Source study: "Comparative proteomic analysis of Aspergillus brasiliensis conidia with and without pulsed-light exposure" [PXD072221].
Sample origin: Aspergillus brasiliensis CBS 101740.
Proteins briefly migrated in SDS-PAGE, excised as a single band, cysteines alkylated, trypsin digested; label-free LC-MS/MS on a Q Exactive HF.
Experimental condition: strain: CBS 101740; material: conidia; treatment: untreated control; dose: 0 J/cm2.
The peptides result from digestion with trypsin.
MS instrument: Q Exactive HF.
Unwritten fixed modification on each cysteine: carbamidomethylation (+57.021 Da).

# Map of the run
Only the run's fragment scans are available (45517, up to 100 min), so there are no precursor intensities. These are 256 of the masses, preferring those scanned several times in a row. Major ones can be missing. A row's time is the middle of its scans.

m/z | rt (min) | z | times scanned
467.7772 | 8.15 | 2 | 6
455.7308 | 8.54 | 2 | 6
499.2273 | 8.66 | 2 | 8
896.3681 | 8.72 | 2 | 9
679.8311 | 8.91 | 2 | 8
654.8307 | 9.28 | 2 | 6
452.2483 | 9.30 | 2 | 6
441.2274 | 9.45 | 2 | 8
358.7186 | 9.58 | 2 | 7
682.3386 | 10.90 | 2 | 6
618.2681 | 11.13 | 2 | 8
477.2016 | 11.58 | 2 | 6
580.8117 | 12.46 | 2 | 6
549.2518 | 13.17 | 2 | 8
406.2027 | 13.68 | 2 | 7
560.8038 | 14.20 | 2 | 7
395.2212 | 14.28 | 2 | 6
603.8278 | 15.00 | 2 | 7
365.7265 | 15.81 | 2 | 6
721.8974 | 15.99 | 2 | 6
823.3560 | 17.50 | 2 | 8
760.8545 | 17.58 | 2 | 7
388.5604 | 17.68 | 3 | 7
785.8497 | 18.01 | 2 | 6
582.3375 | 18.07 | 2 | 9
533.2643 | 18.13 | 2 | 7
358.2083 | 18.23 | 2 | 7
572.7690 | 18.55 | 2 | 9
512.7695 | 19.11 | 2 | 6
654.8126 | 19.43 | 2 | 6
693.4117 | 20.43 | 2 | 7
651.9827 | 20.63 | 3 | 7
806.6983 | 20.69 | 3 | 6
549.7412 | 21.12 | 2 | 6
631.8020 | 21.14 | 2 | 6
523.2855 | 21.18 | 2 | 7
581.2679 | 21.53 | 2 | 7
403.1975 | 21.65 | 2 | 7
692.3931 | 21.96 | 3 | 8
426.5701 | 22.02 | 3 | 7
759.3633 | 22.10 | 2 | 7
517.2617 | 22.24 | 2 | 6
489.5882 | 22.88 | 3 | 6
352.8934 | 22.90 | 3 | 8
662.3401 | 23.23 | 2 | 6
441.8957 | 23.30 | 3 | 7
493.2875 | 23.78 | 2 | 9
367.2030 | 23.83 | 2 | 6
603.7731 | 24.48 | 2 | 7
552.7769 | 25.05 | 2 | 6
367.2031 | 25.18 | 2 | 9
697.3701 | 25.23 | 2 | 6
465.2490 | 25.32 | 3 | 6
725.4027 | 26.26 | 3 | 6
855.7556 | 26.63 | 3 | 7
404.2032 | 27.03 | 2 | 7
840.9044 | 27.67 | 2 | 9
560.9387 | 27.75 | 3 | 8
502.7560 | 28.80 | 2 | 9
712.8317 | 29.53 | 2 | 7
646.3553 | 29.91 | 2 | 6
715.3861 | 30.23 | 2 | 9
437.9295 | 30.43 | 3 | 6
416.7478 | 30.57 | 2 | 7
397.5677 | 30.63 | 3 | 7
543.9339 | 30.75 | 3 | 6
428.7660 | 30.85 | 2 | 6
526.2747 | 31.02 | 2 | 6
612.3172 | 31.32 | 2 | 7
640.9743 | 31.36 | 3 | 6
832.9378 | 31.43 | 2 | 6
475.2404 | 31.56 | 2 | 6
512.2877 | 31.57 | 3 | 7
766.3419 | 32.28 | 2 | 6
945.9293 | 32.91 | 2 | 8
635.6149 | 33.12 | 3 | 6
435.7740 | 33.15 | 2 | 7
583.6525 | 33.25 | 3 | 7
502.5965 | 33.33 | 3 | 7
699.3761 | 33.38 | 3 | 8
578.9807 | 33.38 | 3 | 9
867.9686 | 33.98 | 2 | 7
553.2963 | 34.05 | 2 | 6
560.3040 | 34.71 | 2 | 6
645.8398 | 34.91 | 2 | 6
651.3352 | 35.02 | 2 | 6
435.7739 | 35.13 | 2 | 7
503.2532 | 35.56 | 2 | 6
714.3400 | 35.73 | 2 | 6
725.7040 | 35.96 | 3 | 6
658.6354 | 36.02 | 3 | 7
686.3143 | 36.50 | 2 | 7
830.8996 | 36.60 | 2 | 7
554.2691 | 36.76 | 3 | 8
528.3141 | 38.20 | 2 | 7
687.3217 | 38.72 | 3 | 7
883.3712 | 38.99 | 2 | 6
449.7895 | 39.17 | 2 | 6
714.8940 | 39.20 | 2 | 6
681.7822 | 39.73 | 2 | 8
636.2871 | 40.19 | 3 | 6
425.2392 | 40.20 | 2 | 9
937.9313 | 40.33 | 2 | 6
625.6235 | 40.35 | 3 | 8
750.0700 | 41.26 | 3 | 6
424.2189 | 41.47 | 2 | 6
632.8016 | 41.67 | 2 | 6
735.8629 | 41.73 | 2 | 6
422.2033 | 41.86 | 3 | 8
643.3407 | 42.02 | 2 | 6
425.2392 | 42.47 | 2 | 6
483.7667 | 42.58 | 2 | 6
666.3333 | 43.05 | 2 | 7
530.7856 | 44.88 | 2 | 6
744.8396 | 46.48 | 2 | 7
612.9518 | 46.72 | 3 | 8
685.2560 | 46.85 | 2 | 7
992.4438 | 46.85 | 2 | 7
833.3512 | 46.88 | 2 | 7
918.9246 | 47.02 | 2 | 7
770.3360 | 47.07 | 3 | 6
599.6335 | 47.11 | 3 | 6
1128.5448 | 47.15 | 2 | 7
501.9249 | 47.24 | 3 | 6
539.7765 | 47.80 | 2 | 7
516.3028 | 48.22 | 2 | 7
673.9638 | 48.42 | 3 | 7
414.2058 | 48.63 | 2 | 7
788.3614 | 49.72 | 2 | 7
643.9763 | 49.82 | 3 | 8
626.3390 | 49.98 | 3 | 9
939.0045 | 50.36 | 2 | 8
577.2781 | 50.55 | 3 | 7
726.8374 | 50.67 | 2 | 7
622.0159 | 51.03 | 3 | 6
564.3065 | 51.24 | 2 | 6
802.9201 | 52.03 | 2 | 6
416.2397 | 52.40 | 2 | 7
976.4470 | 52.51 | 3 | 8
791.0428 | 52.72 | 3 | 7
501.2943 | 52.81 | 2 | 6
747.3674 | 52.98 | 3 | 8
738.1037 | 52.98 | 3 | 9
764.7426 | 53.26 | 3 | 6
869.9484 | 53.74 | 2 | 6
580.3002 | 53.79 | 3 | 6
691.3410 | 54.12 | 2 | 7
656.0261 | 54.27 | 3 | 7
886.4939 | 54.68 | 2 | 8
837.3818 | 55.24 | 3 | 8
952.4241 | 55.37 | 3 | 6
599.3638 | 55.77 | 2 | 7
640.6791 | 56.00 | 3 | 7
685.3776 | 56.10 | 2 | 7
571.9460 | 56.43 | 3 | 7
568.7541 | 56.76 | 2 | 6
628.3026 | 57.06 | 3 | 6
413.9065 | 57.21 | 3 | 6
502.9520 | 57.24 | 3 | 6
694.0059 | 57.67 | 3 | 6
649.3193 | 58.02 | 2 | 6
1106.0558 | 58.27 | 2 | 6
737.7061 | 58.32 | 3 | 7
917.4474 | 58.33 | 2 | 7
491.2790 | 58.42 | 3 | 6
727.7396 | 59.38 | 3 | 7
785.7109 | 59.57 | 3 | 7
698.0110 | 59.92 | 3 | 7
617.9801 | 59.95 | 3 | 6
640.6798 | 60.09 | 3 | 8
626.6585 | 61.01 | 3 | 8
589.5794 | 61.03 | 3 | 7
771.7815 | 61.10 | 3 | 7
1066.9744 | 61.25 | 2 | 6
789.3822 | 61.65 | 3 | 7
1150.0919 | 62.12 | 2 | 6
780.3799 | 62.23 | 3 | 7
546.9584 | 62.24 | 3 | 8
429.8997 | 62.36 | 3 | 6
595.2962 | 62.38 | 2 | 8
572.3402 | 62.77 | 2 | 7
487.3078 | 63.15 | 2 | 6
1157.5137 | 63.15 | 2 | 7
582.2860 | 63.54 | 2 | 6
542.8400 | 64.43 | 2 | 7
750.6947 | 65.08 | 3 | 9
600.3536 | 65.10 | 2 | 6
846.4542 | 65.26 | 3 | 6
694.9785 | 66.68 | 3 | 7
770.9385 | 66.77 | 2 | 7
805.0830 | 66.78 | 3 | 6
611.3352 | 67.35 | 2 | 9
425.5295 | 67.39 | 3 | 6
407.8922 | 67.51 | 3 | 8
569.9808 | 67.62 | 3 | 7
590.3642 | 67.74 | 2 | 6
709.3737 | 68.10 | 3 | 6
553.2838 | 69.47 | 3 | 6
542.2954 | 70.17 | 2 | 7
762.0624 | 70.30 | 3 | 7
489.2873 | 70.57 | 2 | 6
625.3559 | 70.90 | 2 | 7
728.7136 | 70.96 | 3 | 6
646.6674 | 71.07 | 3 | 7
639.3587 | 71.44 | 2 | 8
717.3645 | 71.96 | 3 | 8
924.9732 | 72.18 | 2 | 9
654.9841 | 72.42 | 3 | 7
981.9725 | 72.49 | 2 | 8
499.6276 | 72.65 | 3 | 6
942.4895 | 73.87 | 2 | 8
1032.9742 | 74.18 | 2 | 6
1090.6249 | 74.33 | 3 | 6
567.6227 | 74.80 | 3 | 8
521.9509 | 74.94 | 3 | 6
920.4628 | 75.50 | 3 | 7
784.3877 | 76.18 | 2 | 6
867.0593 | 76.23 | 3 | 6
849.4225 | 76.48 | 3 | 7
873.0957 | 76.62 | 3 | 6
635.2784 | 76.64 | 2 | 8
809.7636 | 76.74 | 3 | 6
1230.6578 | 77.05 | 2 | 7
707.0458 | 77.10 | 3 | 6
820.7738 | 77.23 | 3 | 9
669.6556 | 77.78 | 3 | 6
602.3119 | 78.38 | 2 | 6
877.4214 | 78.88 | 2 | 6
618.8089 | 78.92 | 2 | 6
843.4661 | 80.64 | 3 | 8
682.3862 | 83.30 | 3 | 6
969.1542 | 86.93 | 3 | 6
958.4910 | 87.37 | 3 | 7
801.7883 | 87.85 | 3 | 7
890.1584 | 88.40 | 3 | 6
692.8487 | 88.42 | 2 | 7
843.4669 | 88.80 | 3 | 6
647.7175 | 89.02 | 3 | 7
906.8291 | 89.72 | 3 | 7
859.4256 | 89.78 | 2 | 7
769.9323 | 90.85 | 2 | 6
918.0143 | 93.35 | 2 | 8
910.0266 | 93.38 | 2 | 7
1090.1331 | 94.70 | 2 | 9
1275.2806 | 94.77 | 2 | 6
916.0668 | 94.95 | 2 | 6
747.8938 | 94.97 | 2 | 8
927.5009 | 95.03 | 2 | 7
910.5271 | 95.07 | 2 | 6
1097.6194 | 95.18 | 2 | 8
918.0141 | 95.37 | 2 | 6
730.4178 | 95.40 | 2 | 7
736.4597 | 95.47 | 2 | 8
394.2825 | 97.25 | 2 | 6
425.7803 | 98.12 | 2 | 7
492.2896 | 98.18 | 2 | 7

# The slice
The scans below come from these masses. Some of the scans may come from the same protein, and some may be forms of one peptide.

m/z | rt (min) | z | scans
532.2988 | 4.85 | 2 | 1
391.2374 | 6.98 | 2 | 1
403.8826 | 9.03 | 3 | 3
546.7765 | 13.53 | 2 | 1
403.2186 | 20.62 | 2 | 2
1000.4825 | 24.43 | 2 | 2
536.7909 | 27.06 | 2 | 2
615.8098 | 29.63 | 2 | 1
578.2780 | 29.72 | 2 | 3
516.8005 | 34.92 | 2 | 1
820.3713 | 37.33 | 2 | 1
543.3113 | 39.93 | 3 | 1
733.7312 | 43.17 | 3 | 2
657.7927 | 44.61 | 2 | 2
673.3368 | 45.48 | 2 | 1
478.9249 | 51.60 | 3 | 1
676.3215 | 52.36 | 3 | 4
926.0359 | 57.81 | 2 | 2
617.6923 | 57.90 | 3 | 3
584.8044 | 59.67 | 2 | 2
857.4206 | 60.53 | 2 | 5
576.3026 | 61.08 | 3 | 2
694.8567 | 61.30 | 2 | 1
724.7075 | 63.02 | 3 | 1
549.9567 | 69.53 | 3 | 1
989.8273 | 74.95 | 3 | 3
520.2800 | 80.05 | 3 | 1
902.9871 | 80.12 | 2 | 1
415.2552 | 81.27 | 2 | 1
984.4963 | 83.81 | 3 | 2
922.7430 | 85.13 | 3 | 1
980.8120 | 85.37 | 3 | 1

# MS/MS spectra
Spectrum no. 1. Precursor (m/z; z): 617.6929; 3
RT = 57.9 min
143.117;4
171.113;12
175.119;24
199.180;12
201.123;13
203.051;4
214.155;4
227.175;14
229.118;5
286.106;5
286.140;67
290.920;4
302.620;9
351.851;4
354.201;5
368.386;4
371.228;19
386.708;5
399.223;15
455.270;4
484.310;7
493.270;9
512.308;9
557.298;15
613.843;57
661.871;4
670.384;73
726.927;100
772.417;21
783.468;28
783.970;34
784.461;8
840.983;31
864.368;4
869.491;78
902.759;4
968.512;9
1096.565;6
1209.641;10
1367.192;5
Sequence: IGDILILQGRPCQVIR (99%)
Source protein: Translation initiation factor 5A-like N-terminal domain-containing protein (ASPBRDRAFT_29489, A0A1L9ULJ6)
Matched peaks:
175.119	y_1
772.417	y_6
386.708	y_6++
493.270	y_8++
557.298	y_9++
613.843	y_10++
670.384	y_11++
726.927	y_12++
783.468	y_13++
840.983	y_14++
869.491	y_15++
171.113	b_2
286.140	b_3
399.223	b_4
512.308	b_5
968.512	y_8-NH3
1096.565	y_9-NH3
1209.641	y_10-NH3
661.871	y_11-NH3++
143.117	a_2
371.228	a_4
484.310	a_5
199.180	int(IL-CO)
201.123	int(DI-CO)
227.175	int(IL)
229.118	int(DI)
455.270	int(LQGR)
783.970	y_13++ iso1

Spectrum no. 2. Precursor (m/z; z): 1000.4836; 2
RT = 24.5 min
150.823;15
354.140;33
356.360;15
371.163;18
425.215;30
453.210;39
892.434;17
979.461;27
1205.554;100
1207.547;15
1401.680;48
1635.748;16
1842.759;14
Sequence: QQNVEPVPESPSSSNSSVK (90%)
Source protein: Translation initiation factor 5A-like N-terminal domain-containing protein (ASPBRDRAFT_29489, A0A1L9ULJ6)
Matched peaks:
892.434	y_9
979.461	y_10
1205.554	y_12
1401.680	y_14
371.163	b_3
354.140	b_3-NH3
453.210	b_4-NH3

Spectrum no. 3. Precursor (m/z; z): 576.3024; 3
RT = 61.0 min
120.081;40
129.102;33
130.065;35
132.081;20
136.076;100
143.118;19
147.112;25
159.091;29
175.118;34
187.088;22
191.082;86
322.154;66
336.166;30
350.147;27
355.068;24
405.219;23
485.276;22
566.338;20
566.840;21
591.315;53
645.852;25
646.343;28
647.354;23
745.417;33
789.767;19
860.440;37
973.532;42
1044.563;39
Sequence: YWPVHAIDVGTALER (99%)
Source protein: NAD-dependent epimerase/dehydratase domain-containing protein (ASPBRDRAFT_40890, A0A1L9UNK9)
Matched peaks:
175.118	y_1
646.343	y_6
745.417	y_7
860.440	y_8
973.532	y_9
1044.563	y_10
591.315	y_11++
350.147	b_2
322.154	a_2
136.076	imm Y
159.091	imm W

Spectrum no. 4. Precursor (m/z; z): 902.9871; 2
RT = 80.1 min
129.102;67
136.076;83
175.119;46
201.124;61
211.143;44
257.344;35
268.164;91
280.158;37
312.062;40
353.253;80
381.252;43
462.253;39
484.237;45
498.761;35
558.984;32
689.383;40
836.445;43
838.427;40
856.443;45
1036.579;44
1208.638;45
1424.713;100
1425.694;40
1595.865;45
Sequence: LPGISETASIFAGVDVTK (99%)
Source protein: Succinate dehydrogenase [ubiquinone] flavoprotein subunit, mitochondrial (ASPBRDRAFT_71746, A0A1L9UVK9)
Matched peaks:
462.253	y_4
689.383	y_7
836.445	y_8
1036.579	y_10
1208.638	y_12
1424.713	y_14
211.143	b_2
268.164	b_3
381.252	b_4
856.443	b_9
129.102	y_1-H2O
838.427	b_9-H2O
353.253	a_4
201.124	int(IS)
484.237	int(PGISE)

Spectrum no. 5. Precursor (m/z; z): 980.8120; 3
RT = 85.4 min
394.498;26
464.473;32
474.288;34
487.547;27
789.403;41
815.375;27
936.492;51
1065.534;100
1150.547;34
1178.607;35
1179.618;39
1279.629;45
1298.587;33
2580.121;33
Sequence: IWTSDASNPGQWTSQTLEFDTVLWR with an M+2 precursor (55%)
Source protein: Protein transport protein SEC13 (ASPBRDRAFT_196966, A0A1L9UIG1), if the peptide is right
Matched peaks:
474.288	y_3
936.492	y_7
1065.534	y_8
1178.607	y_9
789.403	y_13-H2O++
1179.618	y_9 iso1

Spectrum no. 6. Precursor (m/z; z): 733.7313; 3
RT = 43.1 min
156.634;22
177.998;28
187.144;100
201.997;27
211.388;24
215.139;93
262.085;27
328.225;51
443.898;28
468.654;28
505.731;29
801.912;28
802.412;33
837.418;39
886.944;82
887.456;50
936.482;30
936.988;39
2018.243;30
Sequence: TLLVVASSDKGLCGGIHSGLSK (60%)
Source protein: ATP synthase subunit gamma (ASPBRDRAFT_52976, A0A1L9UTK2), if the peptide is right
Matched peaks:
801.912	y_16++
837.418	y_17++
886.944	y_18++
936.482	y_19++
215.139	b_2
328.225	b_3
187.144	a_2
802.412	y_16++ iso1
936.988	y_19++ iso1

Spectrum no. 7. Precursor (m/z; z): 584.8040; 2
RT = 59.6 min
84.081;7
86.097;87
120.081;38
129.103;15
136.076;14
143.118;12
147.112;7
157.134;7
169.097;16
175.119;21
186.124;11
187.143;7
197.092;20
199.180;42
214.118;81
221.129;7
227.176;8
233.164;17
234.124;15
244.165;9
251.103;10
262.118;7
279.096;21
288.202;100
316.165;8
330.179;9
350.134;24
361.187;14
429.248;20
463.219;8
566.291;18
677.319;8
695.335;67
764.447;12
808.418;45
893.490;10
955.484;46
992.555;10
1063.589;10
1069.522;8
Sequence: VNFIEYDLR (99%)
Source protein: NAD-dependent epimerase/dehydratase domain-containing protein (ASPBRDRAFT_40890, A0A1L9UNK9)
Matched peaks:
175.119	y_1
288.202	y_2
566.291	y_4
695.335	y_5
808.418	y_6
955.484	y_7
1069.522	y_8
214.118	b_2
361.187	b_3
677.319	y_5-H2O
197.092	b_2-NH3
186.124	a_2
234.124	int(NF-CO)
251.103	int(YD-CO)
262.118	int(NF)
279.096	int(YD)
86.097	imm L/I
120.081	imm F
136.076	imm Y

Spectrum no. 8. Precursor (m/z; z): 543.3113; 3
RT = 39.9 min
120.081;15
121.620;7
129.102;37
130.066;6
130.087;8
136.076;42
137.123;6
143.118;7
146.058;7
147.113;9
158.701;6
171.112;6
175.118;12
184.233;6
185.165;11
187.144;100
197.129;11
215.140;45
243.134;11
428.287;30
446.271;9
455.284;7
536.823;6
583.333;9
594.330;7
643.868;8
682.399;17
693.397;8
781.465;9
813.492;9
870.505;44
Sequence: ELVVDYKVVHASRL (99%)
Source protein: Translation initiation factor 5A-like N-terminal domain-containing protein (ASPBRDRAFT_29489, A0A1L9ULJ6)
Matched peaks:
446.271	y_4
583.333	y_5
682.399	y_6
781.465	y_7
455.284	y_8++
536.823	y_9++
594.330	y_10++
643.868	y_11++
693.397	y_12++
243.134	b_2
215.140	a_2
136.076	imm Y

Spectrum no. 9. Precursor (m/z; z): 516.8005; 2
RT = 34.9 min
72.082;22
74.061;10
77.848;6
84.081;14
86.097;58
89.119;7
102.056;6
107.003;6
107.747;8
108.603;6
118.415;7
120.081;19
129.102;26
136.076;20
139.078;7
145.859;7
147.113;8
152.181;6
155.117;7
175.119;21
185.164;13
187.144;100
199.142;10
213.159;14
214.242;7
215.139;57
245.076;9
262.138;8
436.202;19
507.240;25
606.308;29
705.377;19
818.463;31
Sequence: TLLVVASSDK (99%)
Source protein: ATP synthase subunit gamma (ASPBRDRAFT_52976, A0A1L9UTK2)
Matched peaks:
147.113	y_1
262.138	y_2
436.202	y_4
507.240	y_5
606.308	y_6
705.377	y_7
818.463	y_8
215.139	b_2
129.102	y_1-H2O
74.061	a_1
187.144	a_2
185.164	int(LV-CO)
199.142	int(VV)
213.159	int(LV)
72.082	imm V
84.081	imm K-NH3
86.097	imm L/I

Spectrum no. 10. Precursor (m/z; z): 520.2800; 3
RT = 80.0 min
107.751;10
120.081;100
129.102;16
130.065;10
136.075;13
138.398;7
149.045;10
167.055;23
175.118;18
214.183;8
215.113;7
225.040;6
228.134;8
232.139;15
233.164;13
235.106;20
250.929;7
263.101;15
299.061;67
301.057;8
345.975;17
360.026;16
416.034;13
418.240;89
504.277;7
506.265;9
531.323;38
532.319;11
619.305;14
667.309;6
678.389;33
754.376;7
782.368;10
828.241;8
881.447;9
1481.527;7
Sequence: DFLKDYVFLSVGR (99%)
Source protein: ATP-dependent RNA helicase DED1 (ASPBRDRAFT_127254, A0A1L9UHY0)
Matched peaks:
175.118	y_1
232.139	y_2
418.240	y_4
531.323	y_5
678.389	y_6
263.101	b_2
504.277	b_4
619.305	b_5
782.368	b_6
881.447	b_7
215.113	y_2-NH3
235.106	a_2
754.376	a_6
120.081	imm F
136.075	imm Y

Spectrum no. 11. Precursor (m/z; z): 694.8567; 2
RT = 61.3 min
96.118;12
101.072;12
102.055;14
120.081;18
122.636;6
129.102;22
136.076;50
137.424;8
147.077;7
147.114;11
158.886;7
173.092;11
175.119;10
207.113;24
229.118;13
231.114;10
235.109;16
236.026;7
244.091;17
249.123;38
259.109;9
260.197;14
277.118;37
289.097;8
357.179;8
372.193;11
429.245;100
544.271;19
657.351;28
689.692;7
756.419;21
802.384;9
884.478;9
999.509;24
Sequence: EFIDQVIDPNAK (99%)
Source protein: NAD-dependent epimerase/dehydratase domain-containing protein (ASPBRDRAFT_40890, A0A1L9UNK9)
Matched peaks:
147.114	y_1
429.245	y_4
544.271	y_5
657.351	y_6
756.419	y_7
884.478	y_8
999.509	y_9
277.118	b_2
129.102	y_1-H2O
259.109	b_2-H2O
372.193	b_3-H2O
102.055	a_1
249.123	a_2
229.118	int(ID)
244.091	int(DQ)
357.179	int(IDQ)
101.072	imm Q
120.081	imm F

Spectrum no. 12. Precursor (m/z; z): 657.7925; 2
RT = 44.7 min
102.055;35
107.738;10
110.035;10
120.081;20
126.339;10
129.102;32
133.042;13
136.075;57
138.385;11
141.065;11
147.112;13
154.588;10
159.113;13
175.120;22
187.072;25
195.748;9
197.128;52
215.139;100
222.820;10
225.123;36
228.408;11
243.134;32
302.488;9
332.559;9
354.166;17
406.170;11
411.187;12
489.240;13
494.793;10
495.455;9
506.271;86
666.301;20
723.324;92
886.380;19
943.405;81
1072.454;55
Sequence: ELEGYGCPFSR (99%)
Source protein: Succinate dehydrogenase [ubiquinone] flavoprotein subunit, mitochondrial (ASPBRDRAFT_71746, A0A1L9UVK9)
Matched peaks:
175.120	y_1
506.271	y_4
666.301	y_5
723.324	y_6
886.380	y_7
943.405	y_8
1072.454	y_9
243.134	b_2
489.240	y_4-NH3
225.123	b_2-H2O
354.166	b_3-H2O
411.187	b_4-H2O
102.055	a_1
215.139	a_2
187.072	int(EG)
120.081	imm F
133.042	imm C(cam)
136.075	imm Y

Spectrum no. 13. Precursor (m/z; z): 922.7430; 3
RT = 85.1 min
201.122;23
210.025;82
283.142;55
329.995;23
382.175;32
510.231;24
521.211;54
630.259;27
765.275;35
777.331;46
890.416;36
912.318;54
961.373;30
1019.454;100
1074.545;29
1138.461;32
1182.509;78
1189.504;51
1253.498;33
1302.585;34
Sequence: HNTNYFIEYFALDLLM(+15.99)EDGECR (90%)
Source protein: Succinate dehydrogenase [ubiquinone] flavoprotein subunit, mitochondrial (ASPBRDRAFT_71746, A0A1L9UVK9)
Matched peaks:
521.211	y_4
765.275	y_6
912.318	y_7
1253.498	y_10
630.259	b_5
777.331	b_6
890.416	b_7
1019.454	b_8
510.231	b_8++
1182.509	b_9
1189.504	y_10-CH4SO
382.175	int(YFA)

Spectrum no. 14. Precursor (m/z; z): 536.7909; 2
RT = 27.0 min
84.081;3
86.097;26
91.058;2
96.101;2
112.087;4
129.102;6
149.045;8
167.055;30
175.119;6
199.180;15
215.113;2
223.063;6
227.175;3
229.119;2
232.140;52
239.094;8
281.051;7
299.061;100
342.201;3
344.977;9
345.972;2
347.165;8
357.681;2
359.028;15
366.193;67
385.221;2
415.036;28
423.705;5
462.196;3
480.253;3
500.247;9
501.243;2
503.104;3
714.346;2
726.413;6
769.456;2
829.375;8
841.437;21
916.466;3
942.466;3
Sequence: ILDLRDDGR (99%)
Source protein: Translation initiation factor 5A-like N-terminal domain-containing protein (ASPBRDRAFT_29489, A0A1L9ULJ6)
Matched peaks:
175.119	y_1
232.140	y_2
347.165	y_3
462.196	y_4
366.193	y_6++
423.705	y_7++
480.253	y_8++
227.175	b_2
342.201	b_3
726.413	b_6
841.437	b_7
215.113	y_2-NH3
714.346	y_6-NH3
357.681	y_6-NH3++
829.375	y_7-NH3
942.466	y_8-NH3
199.180	a_2
229.119	int(LD)
385.221	int(DLR)
500.247	int(DLRD)
86.097	imm L/I
112.087	imm R-NH3

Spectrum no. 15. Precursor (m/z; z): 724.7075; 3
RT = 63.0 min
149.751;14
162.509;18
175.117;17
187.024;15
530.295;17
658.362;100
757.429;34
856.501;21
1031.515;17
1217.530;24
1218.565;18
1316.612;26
Sequence: YPIIDHEYDAVVVGAGGAGLR (90%)
Source protein: Succinate dehydrogenase [ubiquinone] flavoprotein subunit, mitochondrial (ASPBRDRAFT_71746, A0A1L9UVK9)
Matched peaks:
175.117	y_1
530.295	y_6
658.362	y_8
757.429	y_9
856.501	y_10
1217.530	b_10
1316.612	b_11

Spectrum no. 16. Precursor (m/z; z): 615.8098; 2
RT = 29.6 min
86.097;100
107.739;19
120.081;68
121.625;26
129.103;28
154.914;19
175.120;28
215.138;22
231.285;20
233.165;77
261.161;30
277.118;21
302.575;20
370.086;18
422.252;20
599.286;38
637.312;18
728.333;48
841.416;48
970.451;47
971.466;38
Sequence: IFEIEGETHR (99%)
Source protein: Protein transport protein SEC13 (ASPBRDRAFT_196966, A0A1L9UIG1)
Matched peaks:
175.120	y_1
599.286	y_5
728.333	y_6
841.416	y_7
970.451	y_8
261.161	b_2
233.165	a_2
277.118	int(FE)
86.097	imm L/I
120.081	imm F

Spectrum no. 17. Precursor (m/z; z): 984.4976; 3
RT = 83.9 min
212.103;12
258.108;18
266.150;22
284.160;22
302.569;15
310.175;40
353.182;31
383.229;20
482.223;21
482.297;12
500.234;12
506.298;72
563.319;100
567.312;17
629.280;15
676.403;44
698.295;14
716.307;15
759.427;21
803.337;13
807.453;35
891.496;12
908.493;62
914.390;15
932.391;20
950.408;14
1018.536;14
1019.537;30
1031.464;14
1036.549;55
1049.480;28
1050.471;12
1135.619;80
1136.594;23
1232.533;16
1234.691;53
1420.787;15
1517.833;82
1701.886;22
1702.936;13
Sequence: ELQEESSFVSNPSPSVVVQTMLGPVYK (99%)
Source protein: Translation initiation factor 5A-like N-terminal domain-containing protein (ASPBRDRAFT_29489, A0A1L9ULJ6)
Matched peaks:
310.175	y_2
506.298	y_4
563.319	y_5
676.403	y_6
807.453	y_7
908.493	y_8
1036.549	y_9
1135.619	y_10
1234.691	y_11
1420.787	y_13
1517.833	y_14
759.427	y_14++
500.234	b_4
629.280	b_5
716.307	b_6
803.337	b_7
950.408	b_8
1049.480	b_9
1018.536	y_9-H2O
1019.537	y_9-NH3
353.182	b_3-H2O
482.223	b_4-H2O
698.295	b_6-H2O
932.391	b_8-H2O
1031.464	b_9-H2O
1232.533	b_11-H2O
212.103	int(NP)
258.108	int(QE)
266.150	int(PSV-H2O)
284.160	int(PSV)
383.229	int(PSVV)
482.297	int(PSVVV)
567.312	int(PSPSVV)

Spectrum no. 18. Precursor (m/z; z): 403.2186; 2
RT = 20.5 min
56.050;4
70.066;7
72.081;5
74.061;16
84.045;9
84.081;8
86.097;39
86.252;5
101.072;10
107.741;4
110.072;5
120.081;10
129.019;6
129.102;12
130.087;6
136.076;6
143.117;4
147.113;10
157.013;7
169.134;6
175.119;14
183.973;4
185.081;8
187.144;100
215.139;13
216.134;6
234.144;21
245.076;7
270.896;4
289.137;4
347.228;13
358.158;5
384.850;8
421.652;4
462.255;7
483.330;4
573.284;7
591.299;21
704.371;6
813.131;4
Sequence: TLEDLSK (99%)
Source protein: EthD domain-containing protein (ASPBRDRAFT_164061, A0A1L9U3Z6)
Matched peaks:
147.113	y_1
234.144	y_2
347.228	y_3
462.255	y_4
591.299	y_5
215.139	b_2
129.102	y_1-H2O
130.087	y_1-NH3
216.134	y_2-H2O
573.284	y_5-H2O
74.061	a_1
187.144	a_2
245.076	int(ED)
358.158	int(LED)
84.045	imm E-H2O
84.081	imm K-NH3
86.097	imm L/I

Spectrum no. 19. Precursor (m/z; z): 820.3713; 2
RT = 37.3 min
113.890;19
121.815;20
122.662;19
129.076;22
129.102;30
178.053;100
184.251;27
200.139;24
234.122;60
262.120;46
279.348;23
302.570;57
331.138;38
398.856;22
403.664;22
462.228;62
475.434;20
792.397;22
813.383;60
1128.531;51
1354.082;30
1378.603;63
Sequence: NFSYTDVHVDGTER (90%)
Source protein: NAD-dependent epimerase/dehydratase domain-containing protein (ASPBRDRAFT_40890, A0A1L9UNK9)
Matched peaks:
462.228	y_4
813.383	y_7
1128.531	y_10
1378.603	y_12
262.120	b_2
331.138	b_3-H2O
234.122	a_2

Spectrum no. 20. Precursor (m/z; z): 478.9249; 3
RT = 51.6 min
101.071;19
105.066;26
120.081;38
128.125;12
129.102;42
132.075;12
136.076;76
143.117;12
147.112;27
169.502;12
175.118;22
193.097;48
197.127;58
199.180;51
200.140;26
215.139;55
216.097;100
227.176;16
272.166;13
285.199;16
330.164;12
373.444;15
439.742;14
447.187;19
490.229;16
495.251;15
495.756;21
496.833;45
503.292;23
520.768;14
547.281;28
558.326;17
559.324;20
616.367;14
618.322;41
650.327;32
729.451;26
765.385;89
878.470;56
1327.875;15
Sequence: ELVSQIFDEARK (99%)
Source protein: ATP-dependent RNA helicase DED1 (ASPBRDRAFT_127254, A0A1L9UHY0)
Matched peaks:
147.112	y_1
503.292	y_4
618.322	y_5
765.385	y_6
878.470	y_7
439.742	y_7++
547.281	y_9++
129.102	y_1-H2O
495.251	y_8-NH3++
215.139	a_2
101.071	imm Q
120.081	imm F

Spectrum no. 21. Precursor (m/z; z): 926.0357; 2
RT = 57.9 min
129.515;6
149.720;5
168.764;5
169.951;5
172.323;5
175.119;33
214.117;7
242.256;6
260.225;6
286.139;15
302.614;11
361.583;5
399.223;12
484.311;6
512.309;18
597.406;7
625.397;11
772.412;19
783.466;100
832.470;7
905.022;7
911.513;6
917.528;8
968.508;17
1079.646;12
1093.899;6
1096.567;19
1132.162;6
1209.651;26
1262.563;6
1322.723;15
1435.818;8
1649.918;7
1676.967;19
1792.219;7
The same neutral mass as scan 1, at another charge and at about the same time. The peaks in common include that scan's b_3, b_4, b_5, y_1, y_6 and y_13++.
Sequence: IGDILILQGRPCQVIR (90%)
Source protein: Translation initiation factor 5A-like N-terminal domain-containing protein (ASPBRDRAFT_29489, A0A1L9ULJ6)
Matched peaks:
175.119	y_1
772.412	y_6
783.466	y_13++
286.139	b_3
399.223	b_4
512.309	b_5
625.397	b_6
1079.646	b_10
1676.967	b_15
968.508	y_8-NH3
1096.567	y_9-NH3
1209.651	y_10-NH3
1322.723	y_11-NH3
1435.818	y_12-NH3
832.470	y_14-NH3++
484.311	a_5
917.528	precursor-NH3++

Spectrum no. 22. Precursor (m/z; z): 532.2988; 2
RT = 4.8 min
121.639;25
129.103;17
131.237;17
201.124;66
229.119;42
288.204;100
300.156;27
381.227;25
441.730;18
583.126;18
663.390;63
Sequence: DIATPGKPHK (90%)
Source protein: Succinate dehydrogenase [ubiquinone] flavoprotein subunit, mitochondrial (ASPBRDRAFT_71746, A0A1L9UVK9)
Matched peaks:
381.227	y_3
663.390	y_6
229.119	b_2
300.156	b_3
129.103	y_1-H2O
201.124	a_2

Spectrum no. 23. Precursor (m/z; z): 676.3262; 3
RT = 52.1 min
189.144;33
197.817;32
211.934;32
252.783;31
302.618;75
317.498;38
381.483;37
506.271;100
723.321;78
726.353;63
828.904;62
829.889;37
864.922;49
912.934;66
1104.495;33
Sequence: EAPASVRELEGYGCPFSR with an M+2 precursor (60%)
Source protein: Succinate dehydrogenase [ubiquinone] flavoprotein subunit, mitochondrial (ASPBRDRAFT_71746, A0A1L9UVK9), if the peptide is right
Matched peaks:
506.271	y_4
723.321	y_6
828.904	y_14++
912.934	y_16++

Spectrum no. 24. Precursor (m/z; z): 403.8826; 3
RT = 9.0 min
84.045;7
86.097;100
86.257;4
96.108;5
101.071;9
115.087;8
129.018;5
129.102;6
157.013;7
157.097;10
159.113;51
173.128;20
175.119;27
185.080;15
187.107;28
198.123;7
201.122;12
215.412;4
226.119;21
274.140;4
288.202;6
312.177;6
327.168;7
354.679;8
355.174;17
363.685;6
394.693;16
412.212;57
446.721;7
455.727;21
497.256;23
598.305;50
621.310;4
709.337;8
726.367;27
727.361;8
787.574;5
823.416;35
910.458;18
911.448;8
Sequence: ISVSPQTGQHR (99%)
Source protein: Translation initiation factor 5A-like N-terminal domain-containing protein (ASPBRDRAFT_29489, A0A1L9ULJ6)
Matched peaks:
175.119	y_1
312.177	y_2
497.256	y_4
598.305	y_5
726.367	y_6
363.685	y_6++
823.416	y_7
412.212	y_7++
455.727	y_8++
201.122	b_2
709.337	y_6-NH3
354.679	y_6-H2O++
355.174	y_6-NH3++
446.721	y_8-H2O++
173.128	a_2
159.113	int(SV-CO)
187.107	int(SV)
198.123	int(PQ-CO)
226.119	int(PQ)
274.140	int(SVS)
327.168	int(PQT)
84.045	imm Q-NH3
86.097	imm L/I
101.071	imm Q

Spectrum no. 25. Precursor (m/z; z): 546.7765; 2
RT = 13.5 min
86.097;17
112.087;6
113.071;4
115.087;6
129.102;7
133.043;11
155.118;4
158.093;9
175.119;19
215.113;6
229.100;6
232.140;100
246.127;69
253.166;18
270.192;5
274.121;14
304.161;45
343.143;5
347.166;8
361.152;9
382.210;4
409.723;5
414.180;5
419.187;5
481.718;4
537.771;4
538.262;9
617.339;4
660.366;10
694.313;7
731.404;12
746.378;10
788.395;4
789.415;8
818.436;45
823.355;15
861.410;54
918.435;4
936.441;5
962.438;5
Sequence: IREAFEDGR (99%)
Source protein: Translation initiation factor 5A-like N-terminal domain-containing protein (ASPBRDRAFT_29489, A0A1L9ULJ6)
Matched peaks:
175.119	y_1
232.140	y_2
347.166	y_3
694.313	y_6
823.355	y_7
270.192	b_2
617.339	b_5
746.378	b_6
861.410	b_7
918.435	b_8
158.093	y_1-NH3
215.113	y_2-NH3
962.438	y_8-NH3
481.718	y_8-NH3++
253.166	b_2-NH3
382.210	b_3-NH3
537.771	precursor-H2O++
538.262	precursor-NH3++
86.097	imm L/I
112.087	imm R-NH3
Looks chimeric with: CLSALKDER, charge 2, m/z 546.28; its peaks: b_2 274.121, y_2 304.161, b_3 361.152, y_3 419.187, y_5 660.366, y_6 731.404, b_7 788.395, y_7 818.436

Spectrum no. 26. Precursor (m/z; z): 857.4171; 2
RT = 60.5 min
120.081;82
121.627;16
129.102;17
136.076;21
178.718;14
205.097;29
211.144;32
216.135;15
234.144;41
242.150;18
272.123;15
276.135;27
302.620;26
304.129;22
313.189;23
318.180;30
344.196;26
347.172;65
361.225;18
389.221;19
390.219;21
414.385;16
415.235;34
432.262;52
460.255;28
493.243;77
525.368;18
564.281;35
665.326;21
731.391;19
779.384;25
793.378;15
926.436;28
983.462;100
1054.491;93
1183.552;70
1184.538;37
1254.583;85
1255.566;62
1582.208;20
Sequence: AAFGLAEAGFNTACVSK (99%)
Source protein: Succinate dehydrogenase [ubiquinone] flavoprotein subunit, mitochondrial (ASPBRDRAFT_71746, A0A1L9UVK9)
Matched peaks:
234.144	y_2
493.243	y_4
564.281	y_5
665.326	y_6
779.384	y_7
926.436	y_8
983.462	y_9
1054.491	y_10
1183.552	y_11
1254.583	y_12
347.172	b_4
460.255	b_5
129.102	y_1-H2O
216.135	y_2-H2O
432.262	a_5
205.097	int(FG)
242.150	int(GLA)
272.123	int(AEA)
276.135	int(AFG)
318.180	int(FGL)
389.221	int(AFGL)
120.081	imm F

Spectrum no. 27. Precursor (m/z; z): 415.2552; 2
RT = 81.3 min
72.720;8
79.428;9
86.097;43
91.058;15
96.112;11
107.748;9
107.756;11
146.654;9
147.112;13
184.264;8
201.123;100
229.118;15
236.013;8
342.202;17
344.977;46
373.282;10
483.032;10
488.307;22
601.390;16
Sequence: DLIDLLK (95%)
Source protein: ATP-dependent RNA helicase DED1 (ASPBRDRAFT_127254, A0A1L9UHY0)
Matched peaks:
147.112	y_1
373.282	y_3
488.307	y_4
601.390	y_5
229.118	b_2
342.202	b_3
201.123	a_2
86.097	imm L/I

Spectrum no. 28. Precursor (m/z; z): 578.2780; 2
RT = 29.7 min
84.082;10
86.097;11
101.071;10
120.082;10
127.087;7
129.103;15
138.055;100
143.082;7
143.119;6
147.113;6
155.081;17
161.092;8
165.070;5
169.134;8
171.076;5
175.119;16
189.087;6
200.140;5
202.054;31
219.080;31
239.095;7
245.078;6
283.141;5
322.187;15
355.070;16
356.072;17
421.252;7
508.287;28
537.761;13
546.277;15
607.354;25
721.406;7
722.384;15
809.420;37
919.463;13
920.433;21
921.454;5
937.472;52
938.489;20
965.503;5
Sequence: AM(+15.99)QSDVSVFR (99%)
Source protein: Succinate dehydrogenase [ubiquinone] flavoprotein subunit, mitochondrial (ASPBRDRAFT_71746, A0A1L9UVK9)
Matched peaks:
175.119	y_1
322.187	y_2
421.252	y_3
508.287	y_4
607.354	y_5
722.384	y_6
809.420	y_7
937.472	y_8
219.080	b_2
919.463	y_8-H2O
155.081	b_2-CH4SO
283.141	b_3-CH4SO
546.277	precursor-CH4SO++
101.071	imm Q
120.082	imm F

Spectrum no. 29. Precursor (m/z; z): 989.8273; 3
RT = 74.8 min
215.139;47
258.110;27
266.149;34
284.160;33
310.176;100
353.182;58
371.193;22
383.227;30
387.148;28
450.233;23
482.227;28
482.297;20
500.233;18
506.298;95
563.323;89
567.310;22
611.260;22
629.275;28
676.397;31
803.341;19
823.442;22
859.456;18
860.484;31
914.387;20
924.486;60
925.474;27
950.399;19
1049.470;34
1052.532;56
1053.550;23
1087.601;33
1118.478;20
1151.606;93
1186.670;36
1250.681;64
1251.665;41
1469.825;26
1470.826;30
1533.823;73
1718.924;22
Against scan 17, this peptide measures about 15.99 Da heavier. Recurring here: that scan's b_5, b_7, b_8, b_9, y_2, y_4, y_5 and y_6. Moved by the same mass: scan 17's y_7 to 823.442, y_8 to 924.486, y_9 to 1052.532, y_10 to 1151.606, y_11 to 1250.681.
Sequence: ELQEESSFVSNPSPSVVVQTM(+15.99)LGPVYK (99%)
Source protein: Translation initiation factor 5A-like N-terminal domain-containing protein (ASPBRDRAFT_29489, A0A1L9ULJ6)
Matched peaks:
310.176	y_2
506.298	y_4
563.323	y_5
676.397	y_6
823.442	y_7
924.486	y_8
1052.532	y_9
1151.606	y_10
1250.681	y_11
1533.823	y_14
859.456	y_16++
371.193	b_3
500.233	b_4
629.275	b_5
803.341	b_7
950.399	b_8
1049.470	b_9
860.484	y_8-CH4SO
567.310	y_10-H2O++
1186.670	y_11-CH4SO
1469.825	y_14-CH4SO
353.182	b_3-H2O
482.227	b_4-H2O
611.260	b_5-H2O
1118.478	b_10-H2O
215.139	a_2
258.110	int(QE)
266.149	int(PSV-H2O)
284.160	int(PSV)
383.227	int(PSVV)
387.148	int(QEE)
482.297	int(PSVVV)
1470.826	y_14-CH4SO iso1

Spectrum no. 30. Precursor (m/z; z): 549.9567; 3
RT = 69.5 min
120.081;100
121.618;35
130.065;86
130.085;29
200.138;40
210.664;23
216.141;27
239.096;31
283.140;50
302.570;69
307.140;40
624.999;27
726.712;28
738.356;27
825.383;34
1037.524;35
Sequence: TNPNAIVLSFANVCK (60%)
Source protein: ATP synthase subunit gamma (ASPBRDRAFT_52976, A0A1L9UTK2), if the peptide is right
Matched peaks:
307.140	y_2
738.356	y_6
825.383	y_7
130.085	y_1-NH3
283.140	int(PNA)
120.081	imm F

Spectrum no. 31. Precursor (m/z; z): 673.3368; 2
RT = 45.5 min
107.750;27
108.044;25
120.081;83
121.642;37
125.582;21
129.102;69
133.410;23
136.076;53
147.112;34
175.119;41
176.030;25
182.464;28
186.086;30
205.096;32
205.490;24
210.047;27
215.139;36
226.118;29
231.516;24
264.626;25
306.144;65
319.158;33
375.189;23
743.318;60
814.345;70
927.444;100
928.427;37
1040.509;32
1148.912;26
Sequence: FGTILASSSYDGK (99%)
Source protein: Protein transport protein SEC13 (ASPBRDRAFT_196966, A0A1L9UIG1)
Matched peaks:
147.112	y_1
319.158	y_3
743.318	y_7
814.345	y_8
927.444	y_9
1040.509	y_10
205.096	b_2
306.144	b_3
129.102	y_1-H2O
215.139	int(TI)
120.081	imm F
136.076	imm Y

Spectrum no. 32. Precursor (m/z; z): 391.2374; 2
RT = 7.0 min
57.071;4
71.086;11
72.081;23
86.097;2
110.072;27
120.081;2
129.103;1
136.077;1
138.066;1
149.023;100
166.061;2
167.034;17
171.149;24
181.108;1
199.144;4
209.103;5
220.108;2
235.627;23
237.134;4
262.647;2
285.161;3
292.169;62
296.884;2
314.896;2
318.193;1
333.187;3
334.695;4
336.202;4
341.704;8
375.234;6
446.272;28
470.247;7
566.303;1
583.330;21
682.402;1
Compared with scan 8, this peptide measures about 846.45 Da lighter. Recurring here: scan 8's y_4, y_5 and y_6.
Sequence: VVHASRL (95%)
Source protein: Translation initiation factor 5A-like N-terminal domain-containing protein (ASPBRDRAFT_29489, A0A1L9ULJ6)
Matched peaks:
375.234	y_3
446.272	y_4
583.330	y_5
292.169	y_5++
682.402	y_6
341.704	y_6++
199.144	b_2
336.202	b_3
566.303	y_5-NH3
333.187	y_6-NH3++
318.193	b_3-H2O
171.149	a_2
181.108	int(HA-CO)
209.103	int(HA)
237.134	int(VH)
72.081	imm V
86.097	imm L/I
110.072	imm H

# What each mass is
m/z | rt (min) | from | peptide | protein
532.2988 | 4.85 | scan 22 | DIATPGKPHK | Succinate dehydrogenase [ubiquinone] flavoprotein subunit, mitochondrial (A0A1L9UVK9)
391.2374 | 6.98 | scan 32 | VVHASRL | Translation initiation factor 5A-like N-terminal domain-containing protein (A0A1L9ULJ6)
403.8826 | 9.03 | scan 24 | ISVSPQTGQHR | Translation initiation factor 5A-like N-terminal domain-containing protein (A0A1L9ULJ6)
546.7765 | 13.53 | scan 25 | IREAFEDGR | Translation initiation factor 5A-like N-terminal domain-containing protein (A0A1L9ULJ6)
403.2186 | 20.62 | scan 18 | TLEDLSK | EthD domain-containing protein (A0A1L9U3Z6)
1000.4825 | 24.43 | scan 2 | QQNVEPVPESPSSSNSSVK | Translation initiation factor 5A-like N-terminal domain-containing protein (A0A1L9ULJ6)
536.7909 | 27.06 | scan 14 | ILDLRDDGR | Translation initiation factor 5A-like N-terminal domain-containing protein (A0A1L9ULJ6)
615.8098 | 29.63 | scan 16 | IFEIEGETHR | Protein transport protein SEC13 (A0A1L9UIG1)
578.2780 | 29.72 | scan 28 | AM(+15.99)QSDVSVFR | Succinate dehydrogenase [ubiquinone] flavoprotein subunit, mitochondrial (A0A1L9UVK9)
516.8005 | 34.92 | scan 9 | TLLVVASSDK | ATP synthase subunit gamma (A0A1L9UTK2)
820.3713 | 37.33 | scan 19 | NFSYTDVHVDGTER | NAD-dependent epimerase/dehydratase domain-containing protein (A0A1L9UNK9)
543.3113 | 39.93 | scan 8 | ELVVDYKVVHASRL | Translation initiation factor 5A-like N-terminal domain-containing protein (A0A1L9ULJ6)
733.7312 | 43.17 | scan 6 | TLLVVASSDKGLCGGIHSGLSK (uncertain) | ATP synthase subunit gamma (A0A1L9UTK2), if the peptide is right
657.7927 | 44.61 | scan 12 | ELEGYGCPFSR | Succinate dehydrogenase [ubiquinone] flavoprotein subunit, mitochondrial (A0A1L9UVK9)
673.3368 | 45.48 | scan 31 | FGTILASSSYDGK | Protein transport protein SEC13 (A0A1L9UIG1)
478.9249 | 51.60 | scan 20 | ELVSQIFDEARK | ATP-dependent RNA helicase DED1 (A0A1L9UHY0)
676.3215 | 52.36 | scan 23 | EAPASVRELEGYGCPFSR with an M+2 precursor (uncertain) | Succinate dehydrogenase [ubiquinone] flavoprotein subunit, mitochondrial (A0A1L9UVK9), if the peptide is right
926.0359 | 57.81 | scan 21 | IGDILILQGRPCQVIR | Translation initiation factor 5A-like N-terminal domain-containing protein (A0A1L9ULJ6)
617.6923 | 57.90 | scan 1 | IGDILILQGRPCQVIR | Translation initiation factor 5A-like N-terminal domain-containing protein (A0A1L9ULJ6)
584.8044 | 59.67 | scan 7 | VNFIEYDLR | NAD-dependent epimerase/dehydratase domain-containing protein (A0A1L9UNK9)
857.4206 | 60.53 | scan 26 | AAFGLAEAGFNTACVSK | Succinate dehydrogenase [ubiquinone] flavoprotein subunit, mitochondrial (A0A1L9UVK9)
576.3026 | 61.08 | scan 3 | YWPVHAIDVGTALER | NAD-dependent epimerase/dehydratase domain-containing protein (A0A1L9UNK9)
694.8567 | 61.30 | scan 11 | EFIDQVIDPNAK | NAD-dependent epimerase/dehydratase domain-containing protein (A0A1L9UNK9)
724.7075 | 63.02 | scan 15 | YPIIDHEYDAVVVGAGGAGLR | Succinate dehydrogenase [ubiquinone] flavoprotein subunit, mitochondrial (A0A1L9UVK9)
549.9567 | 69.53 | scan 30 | TNPNAIVLSFANVCK (uncertain) | ATP synthase subunit gamma (A0A1L9UTK2), if the peptide is right
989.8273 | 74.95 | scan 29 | ELQEESSFVSNPSPSVVVQTM(+15.99)LGPVYK | Translation initiation factor 5A-like N-terminal domain-containing protein (A0A1L9ULJ6)
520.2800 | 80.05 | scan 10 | DFLKDYVFLSVGR | ATP-dependent RNA helicase DED1 (A0A1L9UHY0)
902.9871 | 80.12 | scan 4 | LPGISETASIFAGVDVTK | Succinate dehydrogenase [ubiquinone] flavoprotein subunit, mitochondrial (A0A1L9UVK9)
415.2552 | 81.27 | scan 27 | DLIDLLK | ATP-dependent RNA helicase DED1 (A0A1L9UHY0)
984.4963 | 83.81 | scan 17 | ELQEESSFVSNPSPSVVVQTMLGPVYK | Translation initiation factor 5A-like N-terminal domain-containing protein (A0A1L9ULJ6)
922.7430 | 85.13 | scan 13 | HNTNYFIEYFALDLLM(+15.99)EDGECR | Succinate dehydrogenase [ubiquinone] flavoprotein subunit, mitochondrial (A0A1L9UVK9)
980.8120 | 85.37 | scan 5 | IWTSDASNPGQWTSQTLEFDTVLWR with an M+2 precursor (uncertain) | Protein transport protein SEC13 (A0A1L9UIG1), if the peptide is right

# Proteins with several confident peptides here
- Scans 1, 2, 8, 14, 17, 21, 24, 25, 29 and 32: 8 peptides of Translation initiation factor 5A-like N-terminal domain-containing protein (ASPBRDRAFT_29489, A0A1L9ULJ6). These scans cover residues 285-303, 403-429, 439-465, 469-477, 503-511 and 525-538 of its 538 residues.
- Scans 3, 7, 11 and 19: 4 peptides of NAD-dependent epimerase/dehydratase domain-containing protein (ASPBRDRAFT_40890, A0A1L9UNK9). These scans cover residues 94-102, 129-142, 224-238 and 309-320 of its 372 residues.
- Scans 4, 12, 13, 15, 22, 26 and 28: 7 peptides of Succinate dehydrogenase [ubiquinone] flavoprotein subunit, mitochondrial (ASPBRDRAFT_71746, A0A1L9UVK9). These scans cover residues 53-90, 150-160, 209-230, 378-395, 472-481 and 517-526 of its 646 residues. Scan 23 may belong here too.
- Scans 10, 20 and 27: 3 peptides of ATP-dependent RNA helicase DED1 (ASPBRDRAFT_127254, A0A1L9UHY0). These scans cover residues 283-294, 401-413 and 561-567 of its 678 residues.
- Scans 16 and 31: 2 peptides of Protein transport protein SEC13 (ASPBRDRAFT_196966, A0A1L9UIG1). These scans cover residues 41-50 and 72-84 of its 311 residues. Scan 5 may belong here too.